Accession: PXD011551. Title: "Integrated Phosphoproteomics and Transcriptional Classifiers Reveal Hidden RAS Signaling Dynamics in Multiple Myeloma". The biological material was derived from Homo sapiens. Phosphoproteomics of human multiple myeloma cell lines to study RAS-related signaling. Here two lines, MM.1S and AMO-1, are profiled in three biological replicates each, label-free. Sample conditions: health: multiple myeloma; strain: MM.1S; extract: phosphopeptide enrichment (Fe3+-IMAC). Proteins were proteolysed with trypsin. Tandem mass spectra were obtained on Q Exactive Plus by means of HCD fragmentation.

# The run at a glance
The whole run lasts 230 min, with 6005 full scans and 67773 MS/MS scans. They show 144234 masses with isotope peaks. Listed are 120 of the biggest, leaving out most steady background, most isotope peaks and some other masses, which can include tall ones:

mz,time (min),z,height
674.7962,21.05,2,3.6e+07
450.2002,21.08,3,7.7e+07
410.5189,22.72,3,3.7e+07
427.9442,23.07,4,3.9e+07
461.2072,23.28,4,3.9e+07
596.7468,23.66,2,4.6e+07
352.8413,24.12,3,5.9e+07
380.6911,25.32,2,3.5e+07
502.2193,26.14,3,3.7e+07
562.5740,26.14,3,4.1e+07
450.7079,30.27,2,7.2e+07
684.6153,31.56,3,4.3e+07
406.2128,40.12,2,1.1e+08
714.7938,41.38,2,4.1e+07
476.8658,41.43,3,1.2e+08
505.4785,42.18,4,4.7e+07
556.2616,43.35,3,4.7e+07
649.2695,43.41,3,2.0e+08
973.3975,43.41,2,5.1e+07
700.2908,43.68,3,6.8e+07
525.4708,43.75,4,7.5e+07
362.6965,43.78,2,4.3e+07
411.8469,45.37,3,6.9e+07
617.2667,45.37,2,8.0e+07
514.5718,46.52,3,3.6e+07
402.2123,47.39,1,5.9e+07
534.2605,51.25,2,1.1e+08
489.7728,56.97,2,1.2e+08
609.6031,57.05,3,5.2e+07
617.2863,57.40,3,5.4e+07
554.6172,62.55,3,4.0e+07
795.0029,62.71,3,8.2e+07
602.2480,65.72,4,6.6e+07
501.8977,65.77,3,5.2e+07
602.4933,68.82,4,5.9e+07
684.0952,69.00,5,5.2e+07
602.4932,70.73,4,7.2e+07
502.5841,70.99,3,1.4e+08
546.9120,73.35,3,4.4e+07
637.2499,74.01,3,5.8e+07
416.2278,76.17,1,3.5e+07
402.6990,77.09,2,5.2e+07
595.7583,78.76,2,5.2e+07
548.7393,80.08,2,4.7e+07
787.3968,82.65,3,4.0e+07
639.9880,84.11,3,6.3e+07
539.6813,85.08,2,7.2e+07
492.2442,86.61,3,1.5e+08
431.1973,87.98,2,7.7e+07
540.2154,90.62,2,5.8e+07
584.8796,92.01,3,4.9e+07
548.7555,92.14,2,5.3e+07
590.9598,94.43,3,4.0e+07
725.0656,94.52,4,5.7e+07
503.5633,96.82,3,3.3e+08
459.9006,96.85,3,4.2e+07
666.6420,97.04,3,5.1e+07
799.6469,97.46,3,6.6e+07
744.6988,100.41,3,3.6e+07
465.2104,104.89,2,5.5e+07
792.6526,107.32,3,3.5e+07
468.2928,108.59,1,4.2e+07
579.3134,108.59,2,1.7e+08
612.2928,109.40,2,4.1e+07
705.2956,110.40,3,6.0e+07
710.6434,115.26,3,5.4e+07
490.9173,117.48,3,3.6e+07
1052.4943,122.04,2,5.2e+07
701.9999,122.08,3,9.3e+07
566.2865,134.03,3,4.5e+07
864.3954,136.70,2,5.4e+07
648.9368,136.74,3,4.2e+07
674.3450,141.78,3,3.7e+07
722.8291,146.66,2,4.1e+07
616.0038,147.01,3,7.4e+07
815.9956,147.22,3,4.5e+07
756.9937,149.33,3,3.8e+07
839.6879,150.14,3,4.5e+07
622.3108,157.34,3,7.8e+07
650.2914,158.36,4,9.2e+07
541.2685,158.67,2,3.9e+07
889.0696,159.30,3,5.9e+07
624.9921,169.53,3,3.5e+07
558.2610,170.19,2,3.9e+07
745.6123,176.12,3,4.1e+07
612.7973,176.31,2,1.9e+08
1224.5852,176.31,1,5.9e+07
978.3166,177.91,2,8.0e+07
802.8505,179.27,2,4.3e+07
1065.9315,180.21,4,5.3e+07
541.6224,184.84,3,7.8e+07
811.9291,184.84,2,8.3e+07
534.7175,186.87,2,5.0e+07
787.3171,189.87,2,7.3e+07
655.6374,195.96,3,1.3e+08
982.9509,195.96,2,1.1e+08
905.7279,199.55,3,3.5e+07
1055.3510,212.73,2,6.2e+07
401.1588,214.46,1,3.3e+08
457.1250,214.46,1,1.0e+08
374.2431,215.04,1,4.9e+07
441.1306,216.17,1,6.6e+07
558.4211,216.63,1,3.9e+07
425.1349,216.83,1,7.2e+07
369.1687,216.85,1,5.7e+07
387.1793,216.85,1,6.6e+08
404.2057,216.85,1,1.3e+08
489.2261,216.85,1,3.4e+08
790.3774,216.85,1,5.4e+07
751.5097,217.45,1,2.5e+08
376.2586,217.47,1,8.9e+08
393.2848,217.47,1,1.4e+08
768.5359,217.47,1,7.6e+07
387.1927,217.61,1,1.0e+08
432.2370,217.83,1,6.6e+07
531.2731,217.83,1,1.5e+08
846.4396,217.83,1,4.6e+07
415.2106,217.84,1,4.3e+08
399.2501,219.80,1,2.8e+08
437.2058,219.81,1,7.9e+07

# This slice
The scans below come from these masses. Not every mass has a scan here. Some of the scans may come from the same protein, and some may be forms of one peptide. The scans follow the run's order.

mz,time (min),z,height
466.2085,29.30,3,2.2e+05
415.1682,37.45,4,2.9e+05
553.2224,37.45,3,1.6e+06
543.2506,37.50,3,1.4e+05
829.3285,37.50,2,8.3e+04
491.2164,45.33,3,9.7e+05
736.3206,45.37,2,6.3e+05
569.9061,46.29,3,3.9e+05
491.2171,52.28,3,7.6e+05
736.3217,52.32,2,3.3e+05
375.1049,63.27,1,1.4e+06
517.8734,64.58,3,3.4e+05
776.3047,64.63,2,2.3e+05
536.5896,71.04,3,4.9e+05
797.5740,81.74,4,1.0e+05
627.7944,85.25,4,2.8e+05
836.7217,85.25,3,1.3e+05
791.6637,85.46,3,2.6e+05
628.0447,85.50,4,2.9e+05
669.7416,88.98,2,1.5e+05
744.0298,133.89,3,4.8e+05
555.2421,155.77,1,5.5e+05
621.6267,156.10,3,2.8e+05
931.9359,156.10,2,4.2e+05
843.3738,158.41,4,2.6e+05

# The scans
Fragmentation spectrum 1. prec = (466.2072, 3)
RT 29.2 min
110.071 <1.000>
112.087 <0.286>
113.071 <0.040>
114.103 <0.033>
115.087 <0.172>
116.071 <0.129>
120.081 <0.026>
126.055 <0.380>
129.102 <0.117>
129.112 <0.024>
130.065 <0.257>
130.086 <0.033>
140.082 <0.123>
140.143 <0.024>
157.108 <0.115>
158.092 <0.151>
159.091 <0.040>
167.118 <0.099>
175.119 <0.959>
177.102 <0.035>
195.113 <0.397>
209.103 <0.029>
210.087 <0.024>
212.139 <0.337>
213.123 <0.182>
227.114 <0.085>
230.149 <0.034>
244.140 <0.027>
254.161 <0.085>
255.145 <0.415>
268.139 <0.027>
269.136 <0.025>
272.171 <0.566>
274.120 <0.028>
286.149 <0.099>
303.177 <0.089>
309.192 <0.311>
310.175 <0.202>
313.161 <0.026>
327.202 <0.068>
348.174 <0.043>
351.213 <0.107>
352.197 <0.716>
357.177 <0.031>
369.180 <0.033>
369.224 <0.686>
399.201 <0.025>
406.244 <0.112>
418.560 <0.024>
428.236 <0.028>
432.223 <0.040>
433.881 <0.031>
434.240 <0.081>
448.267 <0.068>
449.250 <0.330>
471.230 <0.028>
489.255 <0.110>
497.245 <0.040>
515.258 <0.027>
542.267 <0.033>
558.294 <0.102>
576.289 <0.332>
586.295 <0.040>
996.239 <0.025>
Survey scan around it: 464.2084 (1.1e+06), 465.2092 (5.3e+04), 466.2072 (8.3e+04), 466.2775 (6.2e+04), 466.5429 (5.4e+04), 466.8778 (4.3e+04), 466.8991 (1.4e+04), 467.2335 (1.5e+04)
Marked peaks: 175.119 -> y1 +R; 303.177 -> y2 +Q; 489.255 -> y3 +W; 576.289 -> y4 +S; 357.177 -> y5++ +H; 244.140 -> b2 +SR; 432.223 -> b4 +ST; 157.108 -> y1-H2O; 158.092 -> y1-NH3; 286.149 -> y2-NH3; 348.174 -> y5-H2O++; 227.114 -> b2-NH3; 313.161 -> b3-H2O; 515.258 -> b5-H3PO4; 586.295 -> b6-H3PO4; 110.071 -> H immonium; 112.087 -> R-NH3 immonium; 129.112 -> R immonium; 159.091 -> W immonium
Peptide call: SRSTT[Phospho]AHSWQR [0.85] or SRS[Phospho]TTAHSWQR [0.05] or SRST[Phospho]TAHSWQR [0.05]
The peaks do not settle the modification site.
Protein: G patch domain-containing protein 8 (GPATCH8, Q9UKJ3)

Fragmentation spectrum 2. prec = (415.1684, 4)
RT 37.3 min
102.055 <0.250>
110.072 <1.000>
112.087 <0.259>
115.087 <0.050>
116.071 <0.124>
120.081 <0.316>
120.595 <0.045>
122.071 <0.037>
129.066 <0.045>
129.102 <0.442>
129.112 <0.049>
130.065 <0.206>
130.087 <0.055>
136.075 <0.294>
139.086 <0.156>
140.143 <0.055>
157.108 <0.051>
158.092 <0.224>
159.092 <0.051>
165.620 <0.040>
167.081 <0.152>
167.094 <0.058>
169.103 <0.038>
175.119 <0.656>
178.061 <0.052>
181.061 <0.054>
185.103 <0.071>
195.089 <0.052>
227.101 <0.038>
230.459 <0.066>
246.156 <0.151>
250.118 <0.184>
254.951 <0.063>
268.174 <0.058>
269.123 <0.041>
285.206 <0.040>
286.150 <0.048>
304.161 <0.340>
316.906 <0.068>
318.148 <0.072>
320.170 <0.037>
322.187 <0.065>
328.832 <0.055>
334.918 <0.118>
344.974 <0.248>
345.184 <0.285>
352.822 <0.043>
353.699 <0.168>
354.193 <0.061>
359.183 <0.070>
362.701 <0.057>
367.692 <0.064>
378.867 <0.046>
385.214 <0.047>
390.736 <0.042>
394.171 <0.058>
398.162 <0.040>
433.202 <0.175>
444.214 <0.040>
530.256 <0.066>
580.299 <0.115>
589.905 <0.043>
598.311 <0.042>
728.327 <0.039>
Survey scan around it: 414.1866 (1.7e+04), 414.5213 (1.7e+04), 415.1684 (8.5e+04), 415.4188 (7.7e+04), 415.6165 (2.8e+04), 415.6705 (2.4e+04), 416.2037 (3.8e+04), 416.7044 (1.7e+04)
Marked peaks: 175.119 -> y1 +R; 304.161 -> y2 +E; 433.202 -> y3 +E; 530.256 -> y4 +P; 285.206 -> b2 +KR; 157.108 -> y1-H2O; 158.092 -> y1-NH3; 286.150 -> y2-H2O; 728.327 -> y6-H3PO4; 268.174 -> b2-NH3; 367.692 -> b6-H3PO4++; 102.055 -> E immonium; 110.072 -> H immonium; 112.087 -> R-NH3 immonium; 129.112 -> R immonium; 159.092 -> W immonium
Peptide call: KRS[Phospho]WGHES[Phospho]PEER [0.99]
Protein: G patch domain-containing protein 8 (GPATCH8, Q9UKJ3)

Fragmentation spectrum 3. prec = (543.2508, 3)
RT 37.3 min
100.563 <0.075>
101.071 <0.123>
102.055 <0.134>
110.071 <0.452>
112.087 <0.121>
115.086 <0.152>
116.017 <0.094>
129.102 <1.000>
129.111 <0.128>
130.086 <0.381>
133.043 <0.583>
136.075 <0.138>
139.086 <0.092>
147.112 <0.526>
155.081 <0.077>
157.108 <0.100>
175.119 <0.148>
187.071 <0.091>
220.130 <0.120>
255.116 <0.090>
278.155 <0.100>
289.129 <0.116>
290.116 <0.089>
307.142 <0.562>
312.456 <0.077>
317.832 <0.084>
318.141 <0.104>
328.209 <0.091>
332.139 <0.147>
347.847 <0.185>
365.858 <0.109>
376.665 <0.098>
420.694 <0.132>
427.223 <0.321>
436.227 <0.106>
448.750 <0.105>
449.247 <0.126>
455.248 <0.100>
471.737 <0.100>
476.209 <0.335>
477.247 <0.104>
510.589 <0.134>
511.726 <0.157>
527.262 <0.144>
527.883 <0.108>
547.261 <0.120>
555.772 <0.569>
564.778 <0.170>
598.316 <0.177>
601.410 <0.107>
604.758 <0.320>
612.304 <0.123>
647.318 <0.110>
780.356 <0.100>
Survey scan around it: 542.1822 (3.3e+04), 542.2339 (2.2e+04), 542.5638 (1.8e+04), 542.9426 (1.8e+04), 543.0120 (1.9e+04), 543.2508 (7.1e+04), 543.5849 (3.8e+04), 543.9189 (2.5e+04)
Marked peaks: 147.112 -> y1 +K; 307.142 -> y2 +C[Carbamidomethyl]; 477.247 -> y4 +GL; 376.665 -> b7++; 476.209 -> b9++ +AQ; 511.726 -> b10++ +A; 604.758 -> b12++ +EG; 129.102 -> y1-H2O; 130.086 -> y1-NH3; 289.129 -> y2-H2O; 290.116 -> y2-NH3; 220.130 -> b4-H3PO4++; 332.139 -> b6-H2O++; 427.223 -> b9-H3PO4++; 527.262 -> b11-H3PO4++; 555.772 -> b12-H3PO4++; 510.589 -> precursor-H3PO4+++; 187.071 -> internal EG; 101.071 -> Q immonium; 102.055 -> E immonium; 112.087 -> R-NH3 immonium; 133.043 -> C(cam) immonium
Peptide call: RGRS[Phospho]GSAAQAEGLC[Carbamidomethyl]K [0.70] or RGRSGS[Phospho]AAQAEGLC[Carbamidomethyl]K [0.25]
The peaks do not settle the modification site.
Protein: Dol-P-Man:Man(5)GlcNAc(2)-PP-Dol alpha-1,3-mannosyltransferase (ALG3, Q92685)

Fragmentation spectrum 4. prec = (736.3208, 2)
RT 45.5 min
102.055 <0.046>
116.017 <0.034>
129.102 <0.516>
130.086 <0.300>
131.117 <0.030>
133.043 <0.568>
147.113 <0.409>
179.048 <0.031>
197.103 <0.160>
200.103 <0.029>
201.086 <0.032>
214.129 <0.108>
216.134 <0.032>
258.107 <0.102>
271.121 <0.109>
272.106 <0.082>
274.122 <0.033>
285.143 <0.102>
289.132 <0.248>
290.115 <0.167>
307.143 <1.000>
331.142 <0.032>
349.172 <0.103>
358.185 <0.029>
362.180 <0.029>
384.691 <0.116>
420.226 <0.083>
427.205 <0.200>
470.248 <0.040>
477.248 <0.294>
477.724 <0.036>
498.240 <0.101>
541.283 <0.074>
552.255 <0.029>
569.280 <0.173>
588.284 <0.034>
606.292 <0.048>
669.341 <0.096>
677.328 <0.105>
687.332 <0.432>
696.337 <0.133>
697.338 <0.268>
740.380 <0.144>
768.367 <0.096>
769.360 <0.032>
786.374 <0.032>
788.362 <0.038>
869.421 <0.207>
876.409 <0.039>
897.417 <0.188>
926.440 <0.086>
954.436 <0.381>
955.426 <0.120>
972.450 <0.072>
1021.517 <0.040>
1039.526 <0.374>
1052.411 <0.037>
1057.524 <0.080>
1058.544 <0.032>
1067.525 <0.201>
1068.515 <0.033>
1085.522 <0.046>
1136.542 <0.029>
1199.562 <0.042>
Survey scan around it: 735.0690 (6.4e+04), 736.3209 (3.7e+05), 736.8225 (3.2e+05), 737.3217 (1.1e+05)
Marked peaks: 147.113 -> y1 +K; 307.143 -> y2 +C[Carbamidomethyl]; 420.226 -> y3 +L; 477.248 -> y4 +G; 606.292 -> y5 +E; 677.328 -> y6 +A; 214.129 -> b2 +GR; 358.185 -> b4 +SG; 1052.411 -> b11; 129.102 -> y1-H2O; 130.086 -> y1-NH3; 289.132 -> y2-H2O; 290.115 -> y2-NH3; 588.284 -> y5-H2O; 788.362 -> y7-NH3; 197.103 -> b2-NH3; 427.205 -> b5-H3PO4; 498.240 -> b6-H3PO4; 569.280 -> b7-H3PO4; 285.143 -> b7-H3PO4++; 697.338 -> b8-H3PO4; 349.172 -> b8-H3PO4++; 768.367 -> b9-H3PO4; 384.691 -> b9-H3PO4++; 897.417 -> b10-H3PO4; 954.436 -> b11-H3PO4; 477.724 -> b11-H3PO4++; 1067.525 -> b12-H3PO4; 687.332 -> precursor-H3PO4++; 200.103 -> internal AQ; 201.086 -> internal AE; 258.107 -> internal AEG; 274.122 -> internal LC[Carbamidomethyl]; 331.142 -> internal GLC[Carbamidomethyl]; 102.055 -> E immonium; 133.043 -> C(cam) immonium
Peptide call: GRSGS[Phospho]AAQAEGLC[Carbamidomethyl]K [0.95]
Protein: Dol-P-Man:Man(5)GlcNAc(2)-PP-Dol alpha-1,3-mannosyltransferase (ALG3, Q92685)

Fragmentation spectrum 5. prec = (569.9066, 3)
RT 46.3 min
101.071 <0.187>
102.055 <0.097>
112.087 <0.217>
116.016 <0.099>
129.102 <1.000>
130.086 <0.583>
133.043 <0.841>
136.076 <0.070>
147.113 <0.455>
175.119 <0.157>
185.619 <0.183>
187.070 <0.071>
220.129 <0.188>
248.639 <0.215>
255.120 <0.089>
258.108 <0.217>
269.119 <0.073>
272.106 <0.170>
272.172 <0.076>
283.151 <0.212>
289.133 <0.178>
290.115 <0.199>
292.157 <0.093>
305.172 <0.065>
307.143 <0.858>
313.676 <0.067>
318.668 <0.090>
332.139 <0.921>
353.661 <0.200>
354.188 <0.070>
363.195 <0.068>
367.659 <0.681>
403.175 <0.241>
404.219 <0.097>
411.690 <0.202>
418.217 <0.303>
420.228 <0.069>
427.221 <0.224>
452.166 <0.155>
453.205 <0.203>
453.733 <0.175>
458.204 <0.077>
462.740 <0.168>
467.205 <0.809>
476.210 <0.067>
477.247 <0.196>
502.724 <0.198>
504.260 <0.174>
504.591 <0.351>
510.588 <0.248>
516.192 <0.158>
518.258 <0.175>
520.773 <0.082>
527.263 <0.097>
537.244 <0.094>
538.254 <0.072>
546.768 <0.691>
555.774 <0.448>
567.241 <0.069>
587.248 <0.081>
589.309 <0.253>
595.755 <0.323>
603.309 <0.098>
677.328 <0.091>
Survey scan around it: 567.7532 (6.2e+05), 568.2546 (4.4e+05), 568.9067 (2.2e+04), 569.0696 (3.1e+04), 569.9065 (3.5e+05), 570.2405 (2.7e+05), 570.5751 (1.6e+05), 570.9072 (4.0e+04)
Compared with scan 4, the neutral mass is about 236.07 Da heavier. Recurring here: that scan's y1, y2, y3, y4 and y6.
Marked peaks: 147.113 -> y1 +K; 307.143 -> y2 +C[Carbamidomethyl]; 420.228 -> y3 +L; 477.247 -> y4 +G; 677.328 -> y6 +AE; 185.619 -> b3++ +RGR; 269.119 -> b4++ +S[Phospho]; 452.166 -> b8++; 516.192 -> b9++ +Q; 129.102 -> y1-H2O; 130.086 -> y1-NH3; 289.133 -> y2-H2O; 290.115 -> y2-NH3; 220.129 -> b4-H3PO4++; 248.639 -> b5-H3PO4++; 332.139 -> b6-H3PO4++; 367.659 -> b7-H3PO4++; 403.175 -> b8-H3PO4++; 467.205 -> b9-H3PO4++; 502.724 -> b10-H3PO4++; 567.241 -> b11-H3PO4++; 595.755 -> b12-H3PO4++; 537.244 -> precursor-H3PO4+++; 187.070 -> internal EG; 258.108 -> internal AEG; 101.071 -> Q immonium; 102.055 -> E immonium; 112.087 -> R-NH3 immonium; 133.043 -> C(cam) immonium
Peptide call: RGRS[Phospho]GS[Phospho]AAQAEGLC[Carbamidomethyl]K [0.99]
Protein: Dol-P-Man:Man(5)GlcNAc(2)-PP-Dol alpha-1,3-mannosyltransferase (ALG3, Q92685)

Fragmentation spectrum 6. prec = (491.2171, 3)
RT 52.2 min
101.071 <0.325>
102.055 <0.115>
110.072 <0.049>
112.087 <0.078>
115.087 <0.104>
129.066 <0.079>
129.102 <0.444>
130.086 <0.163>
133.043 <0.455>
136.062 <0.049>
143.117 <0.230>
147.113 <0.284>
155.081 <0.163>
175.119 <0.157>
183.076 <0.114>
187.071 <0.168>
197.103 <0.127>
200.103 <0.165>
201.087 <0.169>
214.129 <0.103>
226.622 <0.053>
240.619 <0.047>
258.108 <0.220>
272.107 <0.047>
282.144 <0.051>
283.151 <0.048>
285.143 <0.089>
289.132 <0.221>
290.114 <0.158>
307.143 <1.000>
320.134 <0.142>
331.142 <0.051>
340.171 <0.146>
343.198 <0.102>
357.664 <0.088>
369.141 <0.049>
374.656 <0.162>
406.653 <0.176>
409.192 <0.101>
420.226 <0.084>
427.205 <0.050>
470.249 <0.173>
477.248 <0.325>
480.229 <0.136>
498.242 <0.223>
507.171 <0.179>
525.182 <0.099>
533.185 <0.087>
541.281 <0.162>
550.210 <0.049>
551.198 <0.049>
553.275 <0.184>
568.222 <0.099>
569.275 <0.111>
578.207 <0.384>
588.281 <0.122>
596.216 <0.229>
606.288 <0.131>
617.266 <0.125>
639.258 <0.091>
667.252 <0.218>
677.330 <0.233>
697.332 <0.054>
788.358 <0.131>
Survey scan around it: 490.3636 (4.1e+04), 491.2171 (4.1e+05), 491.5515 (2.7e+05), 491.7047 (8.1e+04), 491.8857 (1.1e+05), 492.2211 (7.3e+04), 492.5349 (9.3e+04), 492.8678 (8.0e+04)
The same neutral mass as scan 4, in a different charge state, but 7 min later. A modification may sit on another residue here, which would move the fragments between the two sites. Recurring here: scan 4's b2, y1, y2, y3, y4, y5 and y6.
Marked peaks: 147.113 -> y1 +K; 307.143 -> y2 +C[Carbamidomethyl]; 420.226 -> y3 +L; 477.248 -> y4 +G; 606.288 -> y5 +E; 677.330 -> y6 +A; 214.129 -> b2 +GR; 525.182 -> b5 +S[Phospho]GS; 596.216 -> b6 +A; 667.252 -> b7 +A; 129.102 -> y1-H2O; 130.086 -> y1-NH3; 289.132 -> y2-H2O; 290.114 -> y2-NH3; 588.281 -> y5-H2O; 788.358 -> y7-NH3; 197.103 -> b2-NH3; 283.151 -> b3-H3PO4; 340.171 -> b4-H3PO4; 427.205 -> b5-H3PO4; 507.171 -> b5-H2O; 498.242 -> b6-H3PO4; 578.207 -> b6-H2O; 569.275 -> b7-H3PO4; 285.143 -> b7-H3PO4++; 697.332 -> b8-H3PO4; 568.222 -> a6; 639.258 -> a7; 183.076 -> internal AE-H2O; 187.071 -> internal EG; 200.103 -> internal AQ; 201.087 -> internal AE; 258.108 -> internal AEG; 331.142 -> internal GLC[Carbamidomethyl]; 101.071 -> Q immonium; 102.055 -> E immonium; 112.087 -> R-NH3 immonium; 133.043 -> C(cam) immonium
Peptide call: GRS[Phospho]GSAAQAEGLC[Carbamidomethyl]K [0.99]
Protein: Dol-P-Man:Man(5)GlcNAc(2)-PP-Dol alpha-1,3-mannosyltransferase (ALG3, Q92685)

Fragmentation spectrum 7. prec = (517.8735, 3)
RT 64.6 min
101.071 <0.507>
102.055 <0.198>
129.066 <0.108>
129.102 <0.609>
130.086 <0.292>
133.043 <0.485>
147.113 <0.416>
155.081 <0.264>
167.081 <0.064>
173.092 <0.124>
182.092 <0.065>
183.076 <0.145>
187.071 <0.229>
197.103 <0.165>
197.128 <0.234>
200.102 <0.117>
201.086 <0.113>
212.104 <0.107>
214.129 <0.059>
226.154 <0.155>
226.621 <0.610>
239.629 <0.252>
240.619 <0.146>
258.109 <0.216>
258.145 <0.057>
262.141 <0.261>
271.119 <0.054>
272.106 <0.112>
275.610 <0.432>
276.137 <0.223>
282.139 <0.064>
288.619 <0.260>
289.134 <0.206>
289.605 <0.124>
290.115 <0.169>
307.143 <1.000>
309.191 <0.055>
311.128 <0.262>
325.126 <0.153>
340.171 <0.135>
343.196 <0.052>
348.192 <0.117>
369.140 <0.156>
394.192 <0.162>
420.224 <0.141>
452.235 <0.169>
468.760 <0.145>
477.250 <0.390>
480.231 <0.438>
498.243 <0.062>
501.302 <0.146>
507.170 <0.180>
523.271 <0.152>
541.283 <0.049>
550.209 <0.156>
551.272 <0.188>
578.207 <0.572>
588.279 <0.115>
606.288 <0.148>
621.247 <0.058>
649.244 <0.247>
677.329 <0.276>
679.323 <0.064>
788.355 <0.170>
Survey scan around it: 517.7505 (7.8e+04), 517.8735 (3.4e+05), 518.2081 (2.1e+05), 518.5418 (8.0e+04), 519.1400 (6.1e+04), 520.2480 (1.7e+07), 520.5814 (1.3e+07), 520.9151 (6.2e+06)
Compared with scan 6, this peptide measures about 79.97 Da heavier. Recurring here: scan 6's b2, y1, y2, y3, y4, y5 and y6.
Marked peaks: 147.113 -> y1 +K; 307.143 -> y2 +C[Carbamidomethyl]; 420.224 -> y3 +L; 477.250 -> y4 +G; 606.288 -> y5 +E; 677.329 -> y6 +A; 214.129 -> b2 +GR; 129.102 -> y1-H2O; 130.086 -> y1-NH3; 289.134 -> y2-H2O; 290.115 -> y2-NH3; 588.279 -> y5-H2O; 788.355 -> y7-NH3; 394.192 -> y7-H2O++; 197.103 -> b2-NH3; 340.171 -> b4-H3PO4; 507.170 -> b5-H3PO4; 578.207 -> b6-H3PO4; 289.605 -> b6-H3PO4++; 649.244 -> b7-H3PO4; 325.126 -> b7-H3PO4++; 258.109 -> internal AEG; 101.071 -> Q immonium; 102.055 -> E immonium; 133.043 -> C(cam) immonium
Peptide call: GRS[Phospho]GS[Phospho]AAQAEGLC[Carbamidomethyl]K [0.99]
Protein: Dol-P-Man:Man(5)GlcNAc(2)-PP-Dol alpha-1,3-mannosyltransferase (ALG3, Q92685)

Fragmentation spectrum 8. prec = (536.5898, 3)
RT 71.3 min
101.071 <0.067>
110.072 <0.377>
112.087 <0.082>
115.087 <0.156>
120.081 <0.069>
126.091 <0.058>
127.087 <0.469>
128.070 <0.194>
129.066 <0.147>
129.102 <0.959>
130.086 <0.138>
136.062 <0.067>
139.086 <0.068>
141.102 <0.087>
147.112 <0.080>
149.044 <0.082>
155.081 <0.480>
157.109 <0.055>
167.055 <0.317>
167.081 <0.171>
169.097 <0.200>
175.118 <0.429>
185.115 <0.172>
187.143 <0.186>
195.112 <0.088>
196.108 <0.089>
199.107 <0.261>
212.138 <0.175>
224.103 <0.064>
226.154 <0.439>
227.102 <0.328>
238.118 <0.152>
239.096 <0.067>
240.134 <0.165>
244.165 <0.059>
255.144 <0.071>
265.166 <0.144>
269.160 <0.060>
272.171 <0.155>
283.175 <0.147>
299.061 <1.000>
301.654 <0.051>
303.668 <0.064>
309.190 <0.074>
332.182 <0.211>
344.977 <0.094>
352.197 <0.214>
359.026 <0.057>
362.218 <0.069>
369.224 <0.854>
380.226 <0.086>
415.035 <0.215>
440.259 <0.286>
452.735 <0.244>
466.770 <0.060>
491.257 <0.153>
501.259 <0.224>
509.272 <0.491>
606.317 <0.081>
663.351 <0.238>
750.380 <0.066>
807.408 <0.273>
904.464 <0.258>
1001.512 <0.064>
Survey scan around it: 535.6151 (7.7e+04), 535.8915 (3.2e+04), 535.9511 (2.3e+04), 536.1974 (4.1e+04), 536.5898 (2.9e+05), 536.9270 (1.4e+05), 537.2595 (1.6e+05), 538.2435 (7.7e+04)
Marked peaks: 175.118 -> y1 +R; 272.171 -> y2 +P; 369.224 -> y3 +P; 185.115 -> y3++; 440.259 -> y4 +A; 269.160 -> y5++ +P; 155.081 -> b2 +GP; 283.175 -> b3 +K; 380.226 -> b4 +P; 509.272 -> b5 +E; 255.144 -> b5++; 606.317 -> b6 +P; 303.668 -> b6++; 352.197 -> b7++ +P; 904.464 -> b10 +GSG; 452.735 -> b10++; 157.109 -> y1-H2O; 663.351 -> y7-H3PO4; 332.182 -> y7-H3PO4++; 750.380 -> y8-H3PO4; 807.408 -> y9-H3PO4; 1001.512 -> y11-H3PO4; 501.259 -> y11-H3PO4++; 265.166 -> b3-H2O; 362.218 -> b4-H2O; 491.257 -> b5-H2O; 127.087 -> a2; 141.102 -> internal PA-CO; 169.097 -> internal PA; 195.112 -> internal PP; 199.107 -> internal PE-CO; 226.154 -> internal PK; 227.102 -> internal PE; 112.087 -> R-NH3 immonium
Peptide call: GPKPEPPGSGS[Phospho]PAPPR [0.75] or GPKPEPPGS[Phospho]GSPAPPR [0.20]
The peaks do not settle the modification site.
Protein: G patch domain-containing protein 8 (GPATCH8, Q9UKJ3)

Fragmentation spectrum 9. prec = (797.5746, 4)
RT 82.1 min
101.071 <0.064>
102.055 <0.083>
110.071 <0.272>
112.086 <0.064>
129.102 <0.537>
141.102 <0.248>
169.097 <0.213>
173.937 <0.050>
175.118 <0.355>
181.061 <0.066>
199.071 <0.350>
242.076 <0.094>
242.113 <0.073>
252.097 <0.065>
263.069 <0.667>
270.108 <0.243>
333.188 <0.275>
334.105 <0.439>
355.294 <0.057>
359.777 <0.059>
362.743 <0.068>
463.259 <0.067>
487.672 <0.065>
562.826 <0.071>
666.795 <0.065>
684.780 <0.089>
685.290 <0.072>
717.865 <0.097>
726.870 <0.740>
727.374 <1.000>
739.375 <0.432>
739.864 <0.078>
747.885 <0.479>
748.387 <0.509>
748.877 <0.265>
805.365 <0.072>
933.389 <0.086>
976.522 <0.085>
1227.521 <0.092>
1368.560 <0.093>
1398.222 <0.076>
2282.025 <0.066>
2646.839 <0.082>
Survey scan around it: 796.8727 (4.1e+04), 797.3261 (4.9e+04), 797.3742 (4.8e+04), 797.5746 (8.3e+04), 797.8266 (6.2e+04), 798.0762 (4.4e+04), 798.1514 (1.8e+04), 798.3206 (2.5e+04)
Marked peaks: 175.118 -> y1 +R; 333.188 -> y3 +TG; 487.672 -> y8++; 263.069 -> b2 +M[Oxidation]D; 334.105 -> b3 +A; 933.389 -> y9-H3PO4; 199.071 -> b2-CH4SO; 270.108 -> b3-CH4SO; 101.071 -> Q immonium; 102.055 -> E immonium; 110.071 -> H immonium; 112.086 -> R-NH3 immonium
Peptide call: M[Oxidation]DAPASGSAC[Carbamidomethyl]SGLNKQEPGGSHGS[Phospho]ETEDTGR isolated at M+1 [0.40] or M[Oxidation]DAPASGSAC[Carbamidomethyl]SGLNKQEPGGSHGSET[Phospho]EDTGR isolated at M+1 [0.35] or M[Oxidation]DAPASGSAC[Carbamidomethyl]SGLNKQEPGGS[Phospho]HGSETEDTGR isolated at M+1 [0.05] or something unlisted [0.20]
The peaks do not settle the modification site.
Protein: G patch domain-containing protein 8 (GPATCH8, Q9UKJ3)

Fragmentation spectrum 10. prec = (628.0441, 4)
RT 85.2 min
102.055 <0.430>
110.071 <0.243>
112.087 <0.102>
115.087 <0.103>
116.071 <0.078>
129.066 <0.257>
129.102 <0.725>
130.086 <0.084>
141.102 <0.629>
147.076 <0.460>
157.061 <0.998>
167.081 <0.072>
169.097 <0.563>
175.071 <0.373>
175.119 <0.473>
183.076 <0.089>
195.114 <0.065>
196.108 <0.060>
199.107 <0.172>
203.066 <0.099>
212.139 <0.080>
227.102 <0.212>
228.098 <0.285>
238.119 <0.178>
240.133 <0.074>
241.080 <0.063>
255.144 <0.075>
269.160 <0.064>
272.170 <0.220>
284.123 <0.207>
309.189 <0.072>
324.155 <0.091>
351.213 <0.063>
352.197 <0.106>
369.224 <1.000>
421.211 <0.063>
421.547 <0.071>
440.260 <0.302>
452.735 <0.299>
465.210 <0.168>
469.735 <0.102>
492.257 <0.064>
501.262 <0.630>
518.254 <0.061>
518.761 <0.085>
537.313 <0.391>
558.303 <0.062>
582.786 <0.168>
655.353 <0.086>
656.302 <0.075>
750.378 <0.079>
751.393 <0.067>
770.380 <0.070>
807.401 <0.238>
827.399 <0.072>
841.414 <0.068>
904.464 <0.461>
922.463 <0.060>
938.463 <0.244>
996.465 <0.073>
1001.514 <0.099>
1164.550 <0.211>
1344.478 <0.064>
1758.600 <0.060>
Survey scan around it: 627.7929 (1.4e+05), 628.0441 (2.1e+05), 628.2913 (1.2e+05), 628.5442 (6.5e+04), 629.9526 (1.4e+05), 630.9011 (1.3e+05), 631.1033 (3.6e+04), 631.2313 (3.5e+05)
Marked peaks: 175.119 -> y1 +R; 272.170 -> y2 +P; 369.224 -> y3 +P; 440.260 -> y4 +A; 537.313 -> y5 +P; 269.160 -> y5++; 175.071 -> b2 +SS; 255.144 -> y2-NH3; 351.213 -> y3-H2O; 352.197 -> y3-NH3; 904.464 -> y10-H3PO4; 452.735 -> y10-H3PO4++; 1001.514 -> y11-H3PO4; 501.262 -> y11-H3PO4++; 157.061 -> b2-H2O; 228.098 -> b3-H2O; 147.076 -> a2; 141.102 -> internal AP-CO; 169.097 -> internal AP; 195.114 -> internal PP; 199.107 -> internal PE-CO; 203.066 -> internal DS; 227.102 -> internal PE; 240.133 -> internal APA; 284.123 -> internal PAD; 324.155 -> internal PEP; 656.302 -> internal PADSER; 102.055 -> E immonium; 112.087 -> R-NH3 immonium
Peptide call: SSAPADSERGPKPEPPGSGS[Phospho]PAPPR isolated at M+1 [0.75] or SSAPADSERGPKPEPPGS[Phospho]GSPAPPR isolated at M+1 [0.15]
The peaks do not settle the modification site.
Protein: G patch domain-containing protein 8 (GPATCH8, Q9UKJ3)

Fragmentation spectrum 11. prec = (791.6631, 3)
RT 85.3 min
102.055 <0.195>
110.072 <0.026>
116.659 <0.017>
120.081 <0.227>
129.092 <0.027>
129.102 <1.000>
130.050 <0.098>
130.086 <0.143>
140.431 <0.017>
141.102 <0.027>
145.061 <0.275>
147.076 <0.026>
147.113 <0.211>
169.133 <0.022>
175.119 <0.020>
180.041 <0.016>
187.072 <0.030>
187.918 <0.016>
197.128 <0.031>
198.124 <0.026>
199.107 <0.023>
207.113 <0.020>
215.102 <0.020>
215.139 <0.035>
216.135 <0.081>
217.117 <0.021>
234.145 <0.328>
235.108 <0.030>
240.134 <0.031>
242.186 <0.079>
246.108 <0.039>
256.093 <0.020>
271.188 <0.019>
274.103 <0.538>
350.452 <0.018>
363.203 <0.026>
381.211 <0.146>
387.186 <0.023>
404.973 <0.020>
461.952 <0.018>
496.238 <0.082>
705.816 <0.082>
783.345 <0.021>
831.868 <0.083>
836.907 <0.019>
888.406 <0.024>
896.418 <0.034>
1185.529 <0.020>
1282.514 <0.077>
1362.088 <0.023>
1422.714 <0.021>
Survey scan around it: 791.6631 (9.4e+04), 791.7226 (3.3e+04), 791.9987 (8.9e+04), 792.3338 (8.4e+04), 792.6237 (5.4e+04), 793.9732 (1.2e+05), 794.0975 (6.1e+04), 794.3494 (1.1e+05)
Marked peaks: 147.113 -> y1 +K; 234.145 -> y2 +S; 381.211 -> y3 +F; 496.238 -> y4 +D; 145.061 -> b2 +SG; 274.103 -> b3 +E; 387.186 -> b4 +I; 129.102 -> y1-H2O; 130.086 -> y1-NH3; 216.135 -> y2-H2O; 217.117 -> y2-NH3; 363.203 -> y3-H2O; 256.093 -> b3-H2O; 246.108 -> a3; 187.072 -> internal GE; 207.113 -> internal FS-CO; 215.102 -> internal VD; 235.108 -> internal FS; 242.186 -> internal IK; 102.055 -> E immonium; 120.081 -> F immonium
Peptide call: SGEIKGNGSGGS[Phospho]RENS[Phospho]TVDFSK [0.25] or SGEIKGNGS[Phospho]GGSRENS[Phospho]TVDFSK [0.20] or SGEIKGNGSGGSRENS[Phospho]T[Phospho]VDFSK [0.15] or SGEIKGNGS[Phospho]GGS[Phospho]RENSTVDFSK [0.10] or something unlisted [0.30]
The peaks do not settle the modification site.
Protein: Sodium bicarbonate cotransporter 3 (SLC4A7, Q9Y6M7), if the peptide is right

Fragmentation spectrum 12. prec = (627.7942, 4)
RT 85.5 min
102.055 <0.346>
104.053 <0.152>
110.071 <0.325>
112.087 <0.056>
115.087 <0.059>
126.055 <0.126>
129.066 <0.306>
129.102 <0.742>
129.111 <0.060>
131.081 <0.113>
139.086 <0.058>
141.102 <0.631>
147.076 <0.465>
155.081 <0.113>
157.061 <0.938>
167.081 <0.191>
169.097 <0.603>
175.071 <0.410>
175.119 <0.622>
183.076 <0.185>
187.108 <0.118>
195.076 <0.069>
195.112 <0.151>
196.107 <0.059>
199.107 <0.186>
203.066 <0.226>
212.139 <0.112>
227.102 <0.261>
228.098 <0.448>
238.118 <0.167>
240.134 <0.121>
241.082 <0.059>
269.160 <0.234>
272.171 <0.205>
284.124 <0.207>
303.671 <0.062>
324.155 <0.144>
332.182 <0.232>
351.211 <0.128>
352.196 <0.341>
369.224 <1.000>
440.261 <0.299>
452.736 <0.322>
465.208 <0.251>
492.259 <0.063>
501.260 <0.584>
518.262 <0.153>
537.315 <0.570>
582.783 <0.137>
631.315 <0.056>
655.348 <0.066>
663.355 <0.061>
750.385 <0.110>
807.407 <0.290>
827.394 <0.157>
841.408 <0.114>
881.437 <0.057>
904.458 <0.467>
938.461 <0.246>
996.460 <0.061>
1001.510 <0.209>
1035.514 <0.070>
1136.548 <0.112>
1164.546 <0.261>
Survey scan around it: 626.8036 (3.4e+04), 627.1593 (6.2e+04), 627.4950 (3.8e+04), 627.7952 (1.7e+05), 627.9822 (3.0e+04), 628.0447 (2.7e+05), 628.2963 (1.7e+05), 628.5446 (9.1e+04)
Marked peaks: 175.119 -> y1 +R; 272.171 -> y2 +P; 369.224 -> y3 +P; 440.261 -> y4 +A; 537.315 -> y5 +P; 269.160 -> y5++; 175.071 -> b2 +SS; 351.211 -> y3-H2O; 352.196 -> y3-NH3; 303.671 -> y6-H3PO4++; 663.355 -> y7-H3PO4; 332.182 -> y7-H3PO4++; 750.385 -> y8-H3PO4; 807.407 -> y9-H3PO4; 904.458 -> y10-H3PO4; 452.736 -> y10-H3PO4++; 1001.510 -> y11-H3PO4; 501.260 -> y11-H3PO4++; 157.061 -> b2-H2O; 228.098 -> b3-H2O; 147.076 -> a2; 141.102 -> internal AP-CO; 155.081 -> internal GP; 169.097 -> internal AP; 195.112 -> internal PP; 199.107 -> internal PE-CO; 203.066 -> internal DS; 227.102 -> internal PE; 240.134 -> internal APA; 284.124 -> internal PAD; 324.155 -> internal PEP; 102.055 -> E immonium; 112.087 -> R-NH3 immonium
Peptide call: SSAPADSERGPKPEPPGSGS[Phospho]PAPPR [0.99]
Protein: G patch domain-containing protein 8 (GPATCH8, Q9UKJ3)

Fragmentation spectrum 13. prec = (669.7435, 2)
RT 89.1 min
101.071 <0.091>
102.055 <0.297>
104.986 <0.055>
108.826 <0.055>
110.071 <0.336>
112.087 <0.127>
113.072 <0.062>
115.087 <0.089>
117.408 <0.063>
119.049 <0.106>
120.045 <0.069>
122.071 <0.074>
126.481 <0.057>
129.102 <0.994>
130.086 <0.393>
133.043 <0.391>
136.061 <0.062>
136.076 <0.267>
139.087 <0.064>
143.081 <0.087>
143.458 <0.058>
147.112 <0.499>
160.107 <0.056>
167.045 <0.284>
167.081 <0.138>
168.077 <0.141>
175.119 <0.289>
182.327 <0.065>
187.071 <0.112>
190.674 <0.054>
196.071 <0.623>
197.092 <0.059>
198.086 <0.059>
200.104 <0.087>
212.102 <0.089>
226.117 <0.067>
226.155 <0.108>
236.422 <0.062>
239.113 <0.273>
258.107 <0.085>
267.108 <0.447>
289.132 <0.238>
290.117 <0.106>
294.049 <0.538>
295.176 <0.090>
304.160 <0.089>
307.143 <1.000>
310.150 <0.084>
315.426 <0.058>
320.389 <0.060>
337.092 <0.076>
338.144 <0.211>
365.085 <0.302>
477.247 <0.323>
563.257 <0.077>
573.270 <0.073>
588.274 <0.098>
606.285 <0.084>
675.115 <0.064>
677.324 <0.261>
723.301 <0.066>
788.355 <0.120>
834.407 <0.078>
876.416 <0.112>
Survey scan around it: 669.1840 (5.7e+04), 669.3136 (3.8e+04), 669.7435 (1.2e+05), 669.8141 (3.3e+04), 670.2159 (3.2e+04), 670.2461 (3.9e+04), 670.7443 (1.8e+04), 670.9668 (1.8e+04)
Compared with scan 4, the neutral mass is about 133.15 Da lighter. The peaks in common include scan 4's y1, y2, y4, y5 and y6.
Marked peaks: 147.112 -> y1 +K; 307.143 -> y2 +C[Carbamidomethyl]; 477.247 -> y4 +GL; 606.285 -> y5 +E; 677.324 -> y6 +A; 876.416 -> y8 +AQ; 129.102 -> y1-H2O; 130.086 -> y1-NH3; 289.132 -> y2-H2O; 290.117 -> y2-NH3; 588.274 -> y5-H2O; 788.355 -> y7-NH3; 294.049 -> b3-H3PO4; 365.085 -> b4-H3PO4; 258.107 -> internal AEG; 101.071 -> Q immonium; 102.055 -> E immonium; 133.043 -> C(cam) immonium
Peptide call: S[Phospho]GS[Phospho]AAQAEGLC[Carbamidomethyl]K [0.99]
Protein: Dol-P-Man:Man(5)GlcNAc(2)-PP-Dol alpha-1,3-mannosyltransferase (ALG3, Q92685)

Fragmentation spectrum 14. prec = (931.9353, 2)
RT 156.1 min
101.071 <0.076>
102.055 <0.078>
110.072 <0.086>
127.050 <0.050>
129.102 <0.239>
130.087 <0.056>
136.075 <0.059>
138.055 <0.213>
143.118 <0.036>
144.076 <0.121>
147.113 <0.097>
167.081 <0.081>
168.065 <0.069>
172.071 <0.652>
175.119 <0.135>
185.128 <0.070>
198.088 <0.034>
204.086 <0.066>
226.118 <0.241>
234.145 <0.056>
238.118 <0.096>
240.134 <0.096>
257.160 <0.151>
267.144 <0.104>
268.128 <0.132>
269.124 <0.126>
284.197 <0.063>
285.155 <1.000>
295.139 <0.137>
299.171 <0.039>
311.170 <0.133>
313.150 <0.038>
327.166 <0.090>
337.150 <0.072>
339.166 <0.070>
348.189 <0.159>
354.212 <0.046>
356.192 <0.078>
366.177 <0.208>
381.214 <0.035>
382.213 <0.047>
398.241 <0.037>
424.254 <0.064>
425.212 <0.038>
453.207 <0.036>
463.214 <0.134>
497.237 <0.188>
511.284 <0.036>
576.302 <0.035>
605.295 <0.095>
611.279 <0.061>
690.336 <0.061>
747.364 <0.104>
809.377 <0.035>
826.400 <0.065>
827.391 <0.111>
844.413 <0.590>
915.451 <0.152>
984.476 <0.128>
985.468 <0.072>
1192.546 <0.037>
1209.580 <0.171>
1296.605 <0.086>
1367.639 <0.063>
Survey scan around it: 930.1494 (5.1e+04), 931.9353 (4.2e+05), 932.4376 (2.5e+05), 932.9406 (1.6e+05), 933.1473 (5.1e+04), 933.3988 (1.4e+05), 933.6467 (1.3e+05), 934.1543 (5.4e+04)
Marked peaks: 147.113 -> y1 +K; 234.145 -> y2 +S; 348.189 -> y3 +N; 463.214 -> y4 +D; 576.302 -> y5 +L; 690.336 -> y6 +N; 747.364 -> y7 +G; 844.413 -> y8 +P; 915.451 -> y9 +A; 172.071 -> b2 +NG; 285.155 -> b3 +I; 398.241 -> b4 +L; 129.102 -> y1-H2O; 130.087 -> y1-NH3; 826.400 -> y8-H2O; 827.391 -> y8-NH3; 984.476 -> y10-H3PO4; 1209.580 -> y12-H3PO4; 605.295 -> y12-H3PO4++; 1296.605 -> y13-H3PO4; 1367.639 -> y14-H3PO4; 267.144 -> b3-H2O; 268.128 -> b3-NH3; 381.214 -> b4-NH3; 144.076 -> a2; 257.160 -> a3; 185.128 -> internal LA; 226.118 -> internal PQ; 269.124 -> internal PGN; 284.197 -> internal GIL; 295.139 -> internal SPQ-H2O; 313.150 -> internal SPQ; 497.237 -> internal PGNLD; 611.279 -> internal PGNLDN; 101.071 -> Q immonium
Peptide call: NGILASPQS[Phospho]APGNLDNSK [0.95]
Protein: a variant or close relative of Sodium bicarbonate cotransporter 3 (SLC4A7, Q9Y6M7)

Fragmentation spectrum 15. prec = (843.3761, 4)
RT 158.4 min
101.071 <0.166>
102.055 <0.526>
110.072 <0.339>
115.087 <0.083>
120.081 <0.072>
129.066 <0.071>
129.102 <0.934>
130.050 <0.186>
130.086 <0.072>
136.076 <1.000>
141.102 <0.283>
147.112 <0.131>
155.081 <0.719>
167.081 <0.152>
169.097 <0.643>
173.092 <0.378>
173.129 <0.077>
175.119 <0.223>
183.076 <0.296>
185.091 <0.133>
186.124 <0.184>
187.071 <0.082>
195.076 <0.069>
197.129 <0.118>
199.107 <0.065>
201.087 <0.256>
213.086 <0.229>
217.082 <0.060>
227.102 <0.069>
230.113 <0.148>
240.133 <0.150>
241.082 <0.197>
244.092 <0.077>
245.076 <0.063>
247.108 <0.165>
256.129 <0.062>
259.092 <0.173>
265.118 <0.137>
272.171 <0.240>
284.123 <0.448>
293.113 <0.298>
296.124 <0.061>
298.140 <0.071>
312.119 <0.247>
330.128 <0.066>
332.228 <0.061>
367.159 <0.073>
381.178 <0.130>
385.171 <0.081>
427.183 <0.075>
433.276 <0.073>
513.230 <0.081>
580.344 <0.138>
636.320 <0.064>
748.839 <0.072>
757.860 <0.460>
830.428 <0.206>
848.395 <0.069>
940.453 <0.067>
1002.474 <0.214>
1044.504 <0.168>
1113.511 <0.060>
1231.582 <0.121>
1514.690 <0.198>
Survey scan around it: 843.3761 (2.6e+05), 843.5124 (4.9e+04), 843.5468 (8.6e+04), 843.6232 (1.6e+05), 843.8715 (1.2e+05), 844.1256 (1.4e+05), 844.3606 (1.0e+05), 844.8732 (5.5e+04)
Marked peaks: 147.112 -> y1 +K; 332.228 -> y3 +GK; 433.276 -> y4 +T; 580.344 -> y5 +F; 830.428 -> y7 +SY; 1002.474 -> y9 +GD; 1231.582 -> y11 +TQ; 1514.690 -> y14 +PGE; 757.860 -> y14++; 201.087 -> b2 +EA; 330.128 -> b3 +E; 129.102 -> y1-H2O; 130.086 -> y1-NH3; 1113.511 -> y10-NH3; 183.076 -> b2-H2O; 312.119 -> b3-H2O; 102.055 -> a1; 173.092 -> a2; 284.123 -> internal PGE; 385.171 -> internal PGET; 513.230 -> internal PGETQ; 101.071 -> Q immonium; 120.081 -> F immonium; 136.076 -> Y immonium
Peptide call: EAEYEES[Phospho]VAKEDQPAVPGETQGDSYFTGKK isolated at M+1 [0.60] or EAEY[Phospho]EESVAKEDQPAVPGETQGDSYFTGKK isolated at M+1 [0.30]
The peaks do not settle the modification site.
Protein: WD repeat-containing protein 3 (WDR3, Q9UNX4)

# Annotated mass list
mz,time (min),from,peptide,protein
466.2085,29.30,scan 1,SRSTT[Phospho]AHSWQR (site uncertain),GPATCH8
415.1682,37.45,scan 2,KRS[Phospho]WGHES[Phospho]PEER,GPATCH8
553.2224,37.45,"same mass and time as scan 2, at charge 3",KRS[Phospho]WGHES[Phospho]PEER,GPATCH8
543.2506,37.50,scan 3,RGRS[Phospho]GSAAQAEGLC[Carbamidomethyl]K (site uncertain),ALG3
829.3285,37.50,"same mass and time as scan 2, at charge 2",KRS[Phospho]WGHES[Phospho]PEER,GPATCH8
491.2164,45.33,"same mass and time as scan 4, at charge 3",GRSGS[Phospho]AAQAEGLC[Carbamidomethyl]K,ALG3
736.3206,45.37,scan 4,GRSGS[Phospho]AAQAEGLC[Carbamidomethyl]K,ALG3
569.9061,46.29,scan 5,RGRS[Phospho]GS[Phospho]AAQAEGLC[Carbamidomethyl]K,ALG3
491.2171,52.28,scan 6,GRS[Phospho]GSAAQAEGLC[Carbamidomethyl]K,ALG3
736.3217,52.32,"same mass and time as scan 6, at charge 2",GRS[Phospho]GSAAQAEGLC[Carbamidomethyl]K,ALG3
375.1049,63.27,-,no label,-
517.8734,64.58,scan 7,GRS[Phospho]GS[Phospho]AAQAEGLC[Carbamidomethyl]K,ALG3
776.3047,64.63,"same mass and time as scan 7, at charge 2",GRS[Phospho]GS[Phospho]AAQAEGLC[Carbamidomethyl]K,ALG3
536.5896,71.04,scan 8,GPKPEPPGSGS[Phospho]PAPPR (site uncertain),GPATCH8
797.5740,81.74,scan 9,M[Oxidation]DAPASGSAC[Carbamidomethyl]SGLNKQEPGGSHGS[Phospho]ETEDTGR isolated at M+1 (site uncertain),GPATCH8
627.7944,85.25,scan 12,SSAPADSERGPKPEPPGSGS[Phospho]PAPPR,GPATCH8
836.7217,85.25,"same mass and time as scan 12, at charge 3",SSAPADSERGPKPEPPGSGS[Phospho]PAPPR,GPATCH8
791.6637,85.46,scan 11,SGEIKGNGSGGS[Phospho]RENS[Phospho]TVDFSK (only a guess),"SLC4A7, if the peptide is right"
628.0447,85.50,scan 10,SSAPADSERGPKPEPPGSGS[Phospho]PAPPR isolated at M+1 (site uncertain),GPATCH8
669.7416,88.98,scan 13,S[Phospho]GS[Phospho]AAQAEGLC[Carbamidomethyl]K,ALG3
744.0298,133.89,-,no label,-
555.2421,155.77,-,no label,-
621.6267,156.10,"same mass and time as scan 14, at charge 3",NGILASPQS[Phospho]APGNLDNSK,a variant or close relative of SLC4A7
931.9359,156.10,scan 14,NGILASPQS[Phospho]APGNLDNSK,a variant or close relative of SLC4A7
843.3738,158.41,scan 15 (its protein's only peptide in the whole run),EAEYEES[Phospho]VAKEDQPAVPGETQGDSYFTGKK isolated at M+1 (site uncertain),WDR3 (rests on one peptide)

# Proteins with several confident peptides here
- Scans 1, 2, 8, 9, 10 and 12: 5 peptides of G patch domain-containing protein 8 (GPATCH8, Q9UKJ3). These scans cover residues 630-660, 721-745, 974-984 and 1007-1018 of its 1502 residues.
- Scans 3, 4, 5, 6, 7 and 13: 3 peptides of Dol-P-Man:Man(5)GlcNAc(2)-PP-Dol alpha-1,3-mannosyltransferase (ALG3, Q92685). These scans cover residues 8-22 of its 438 residues.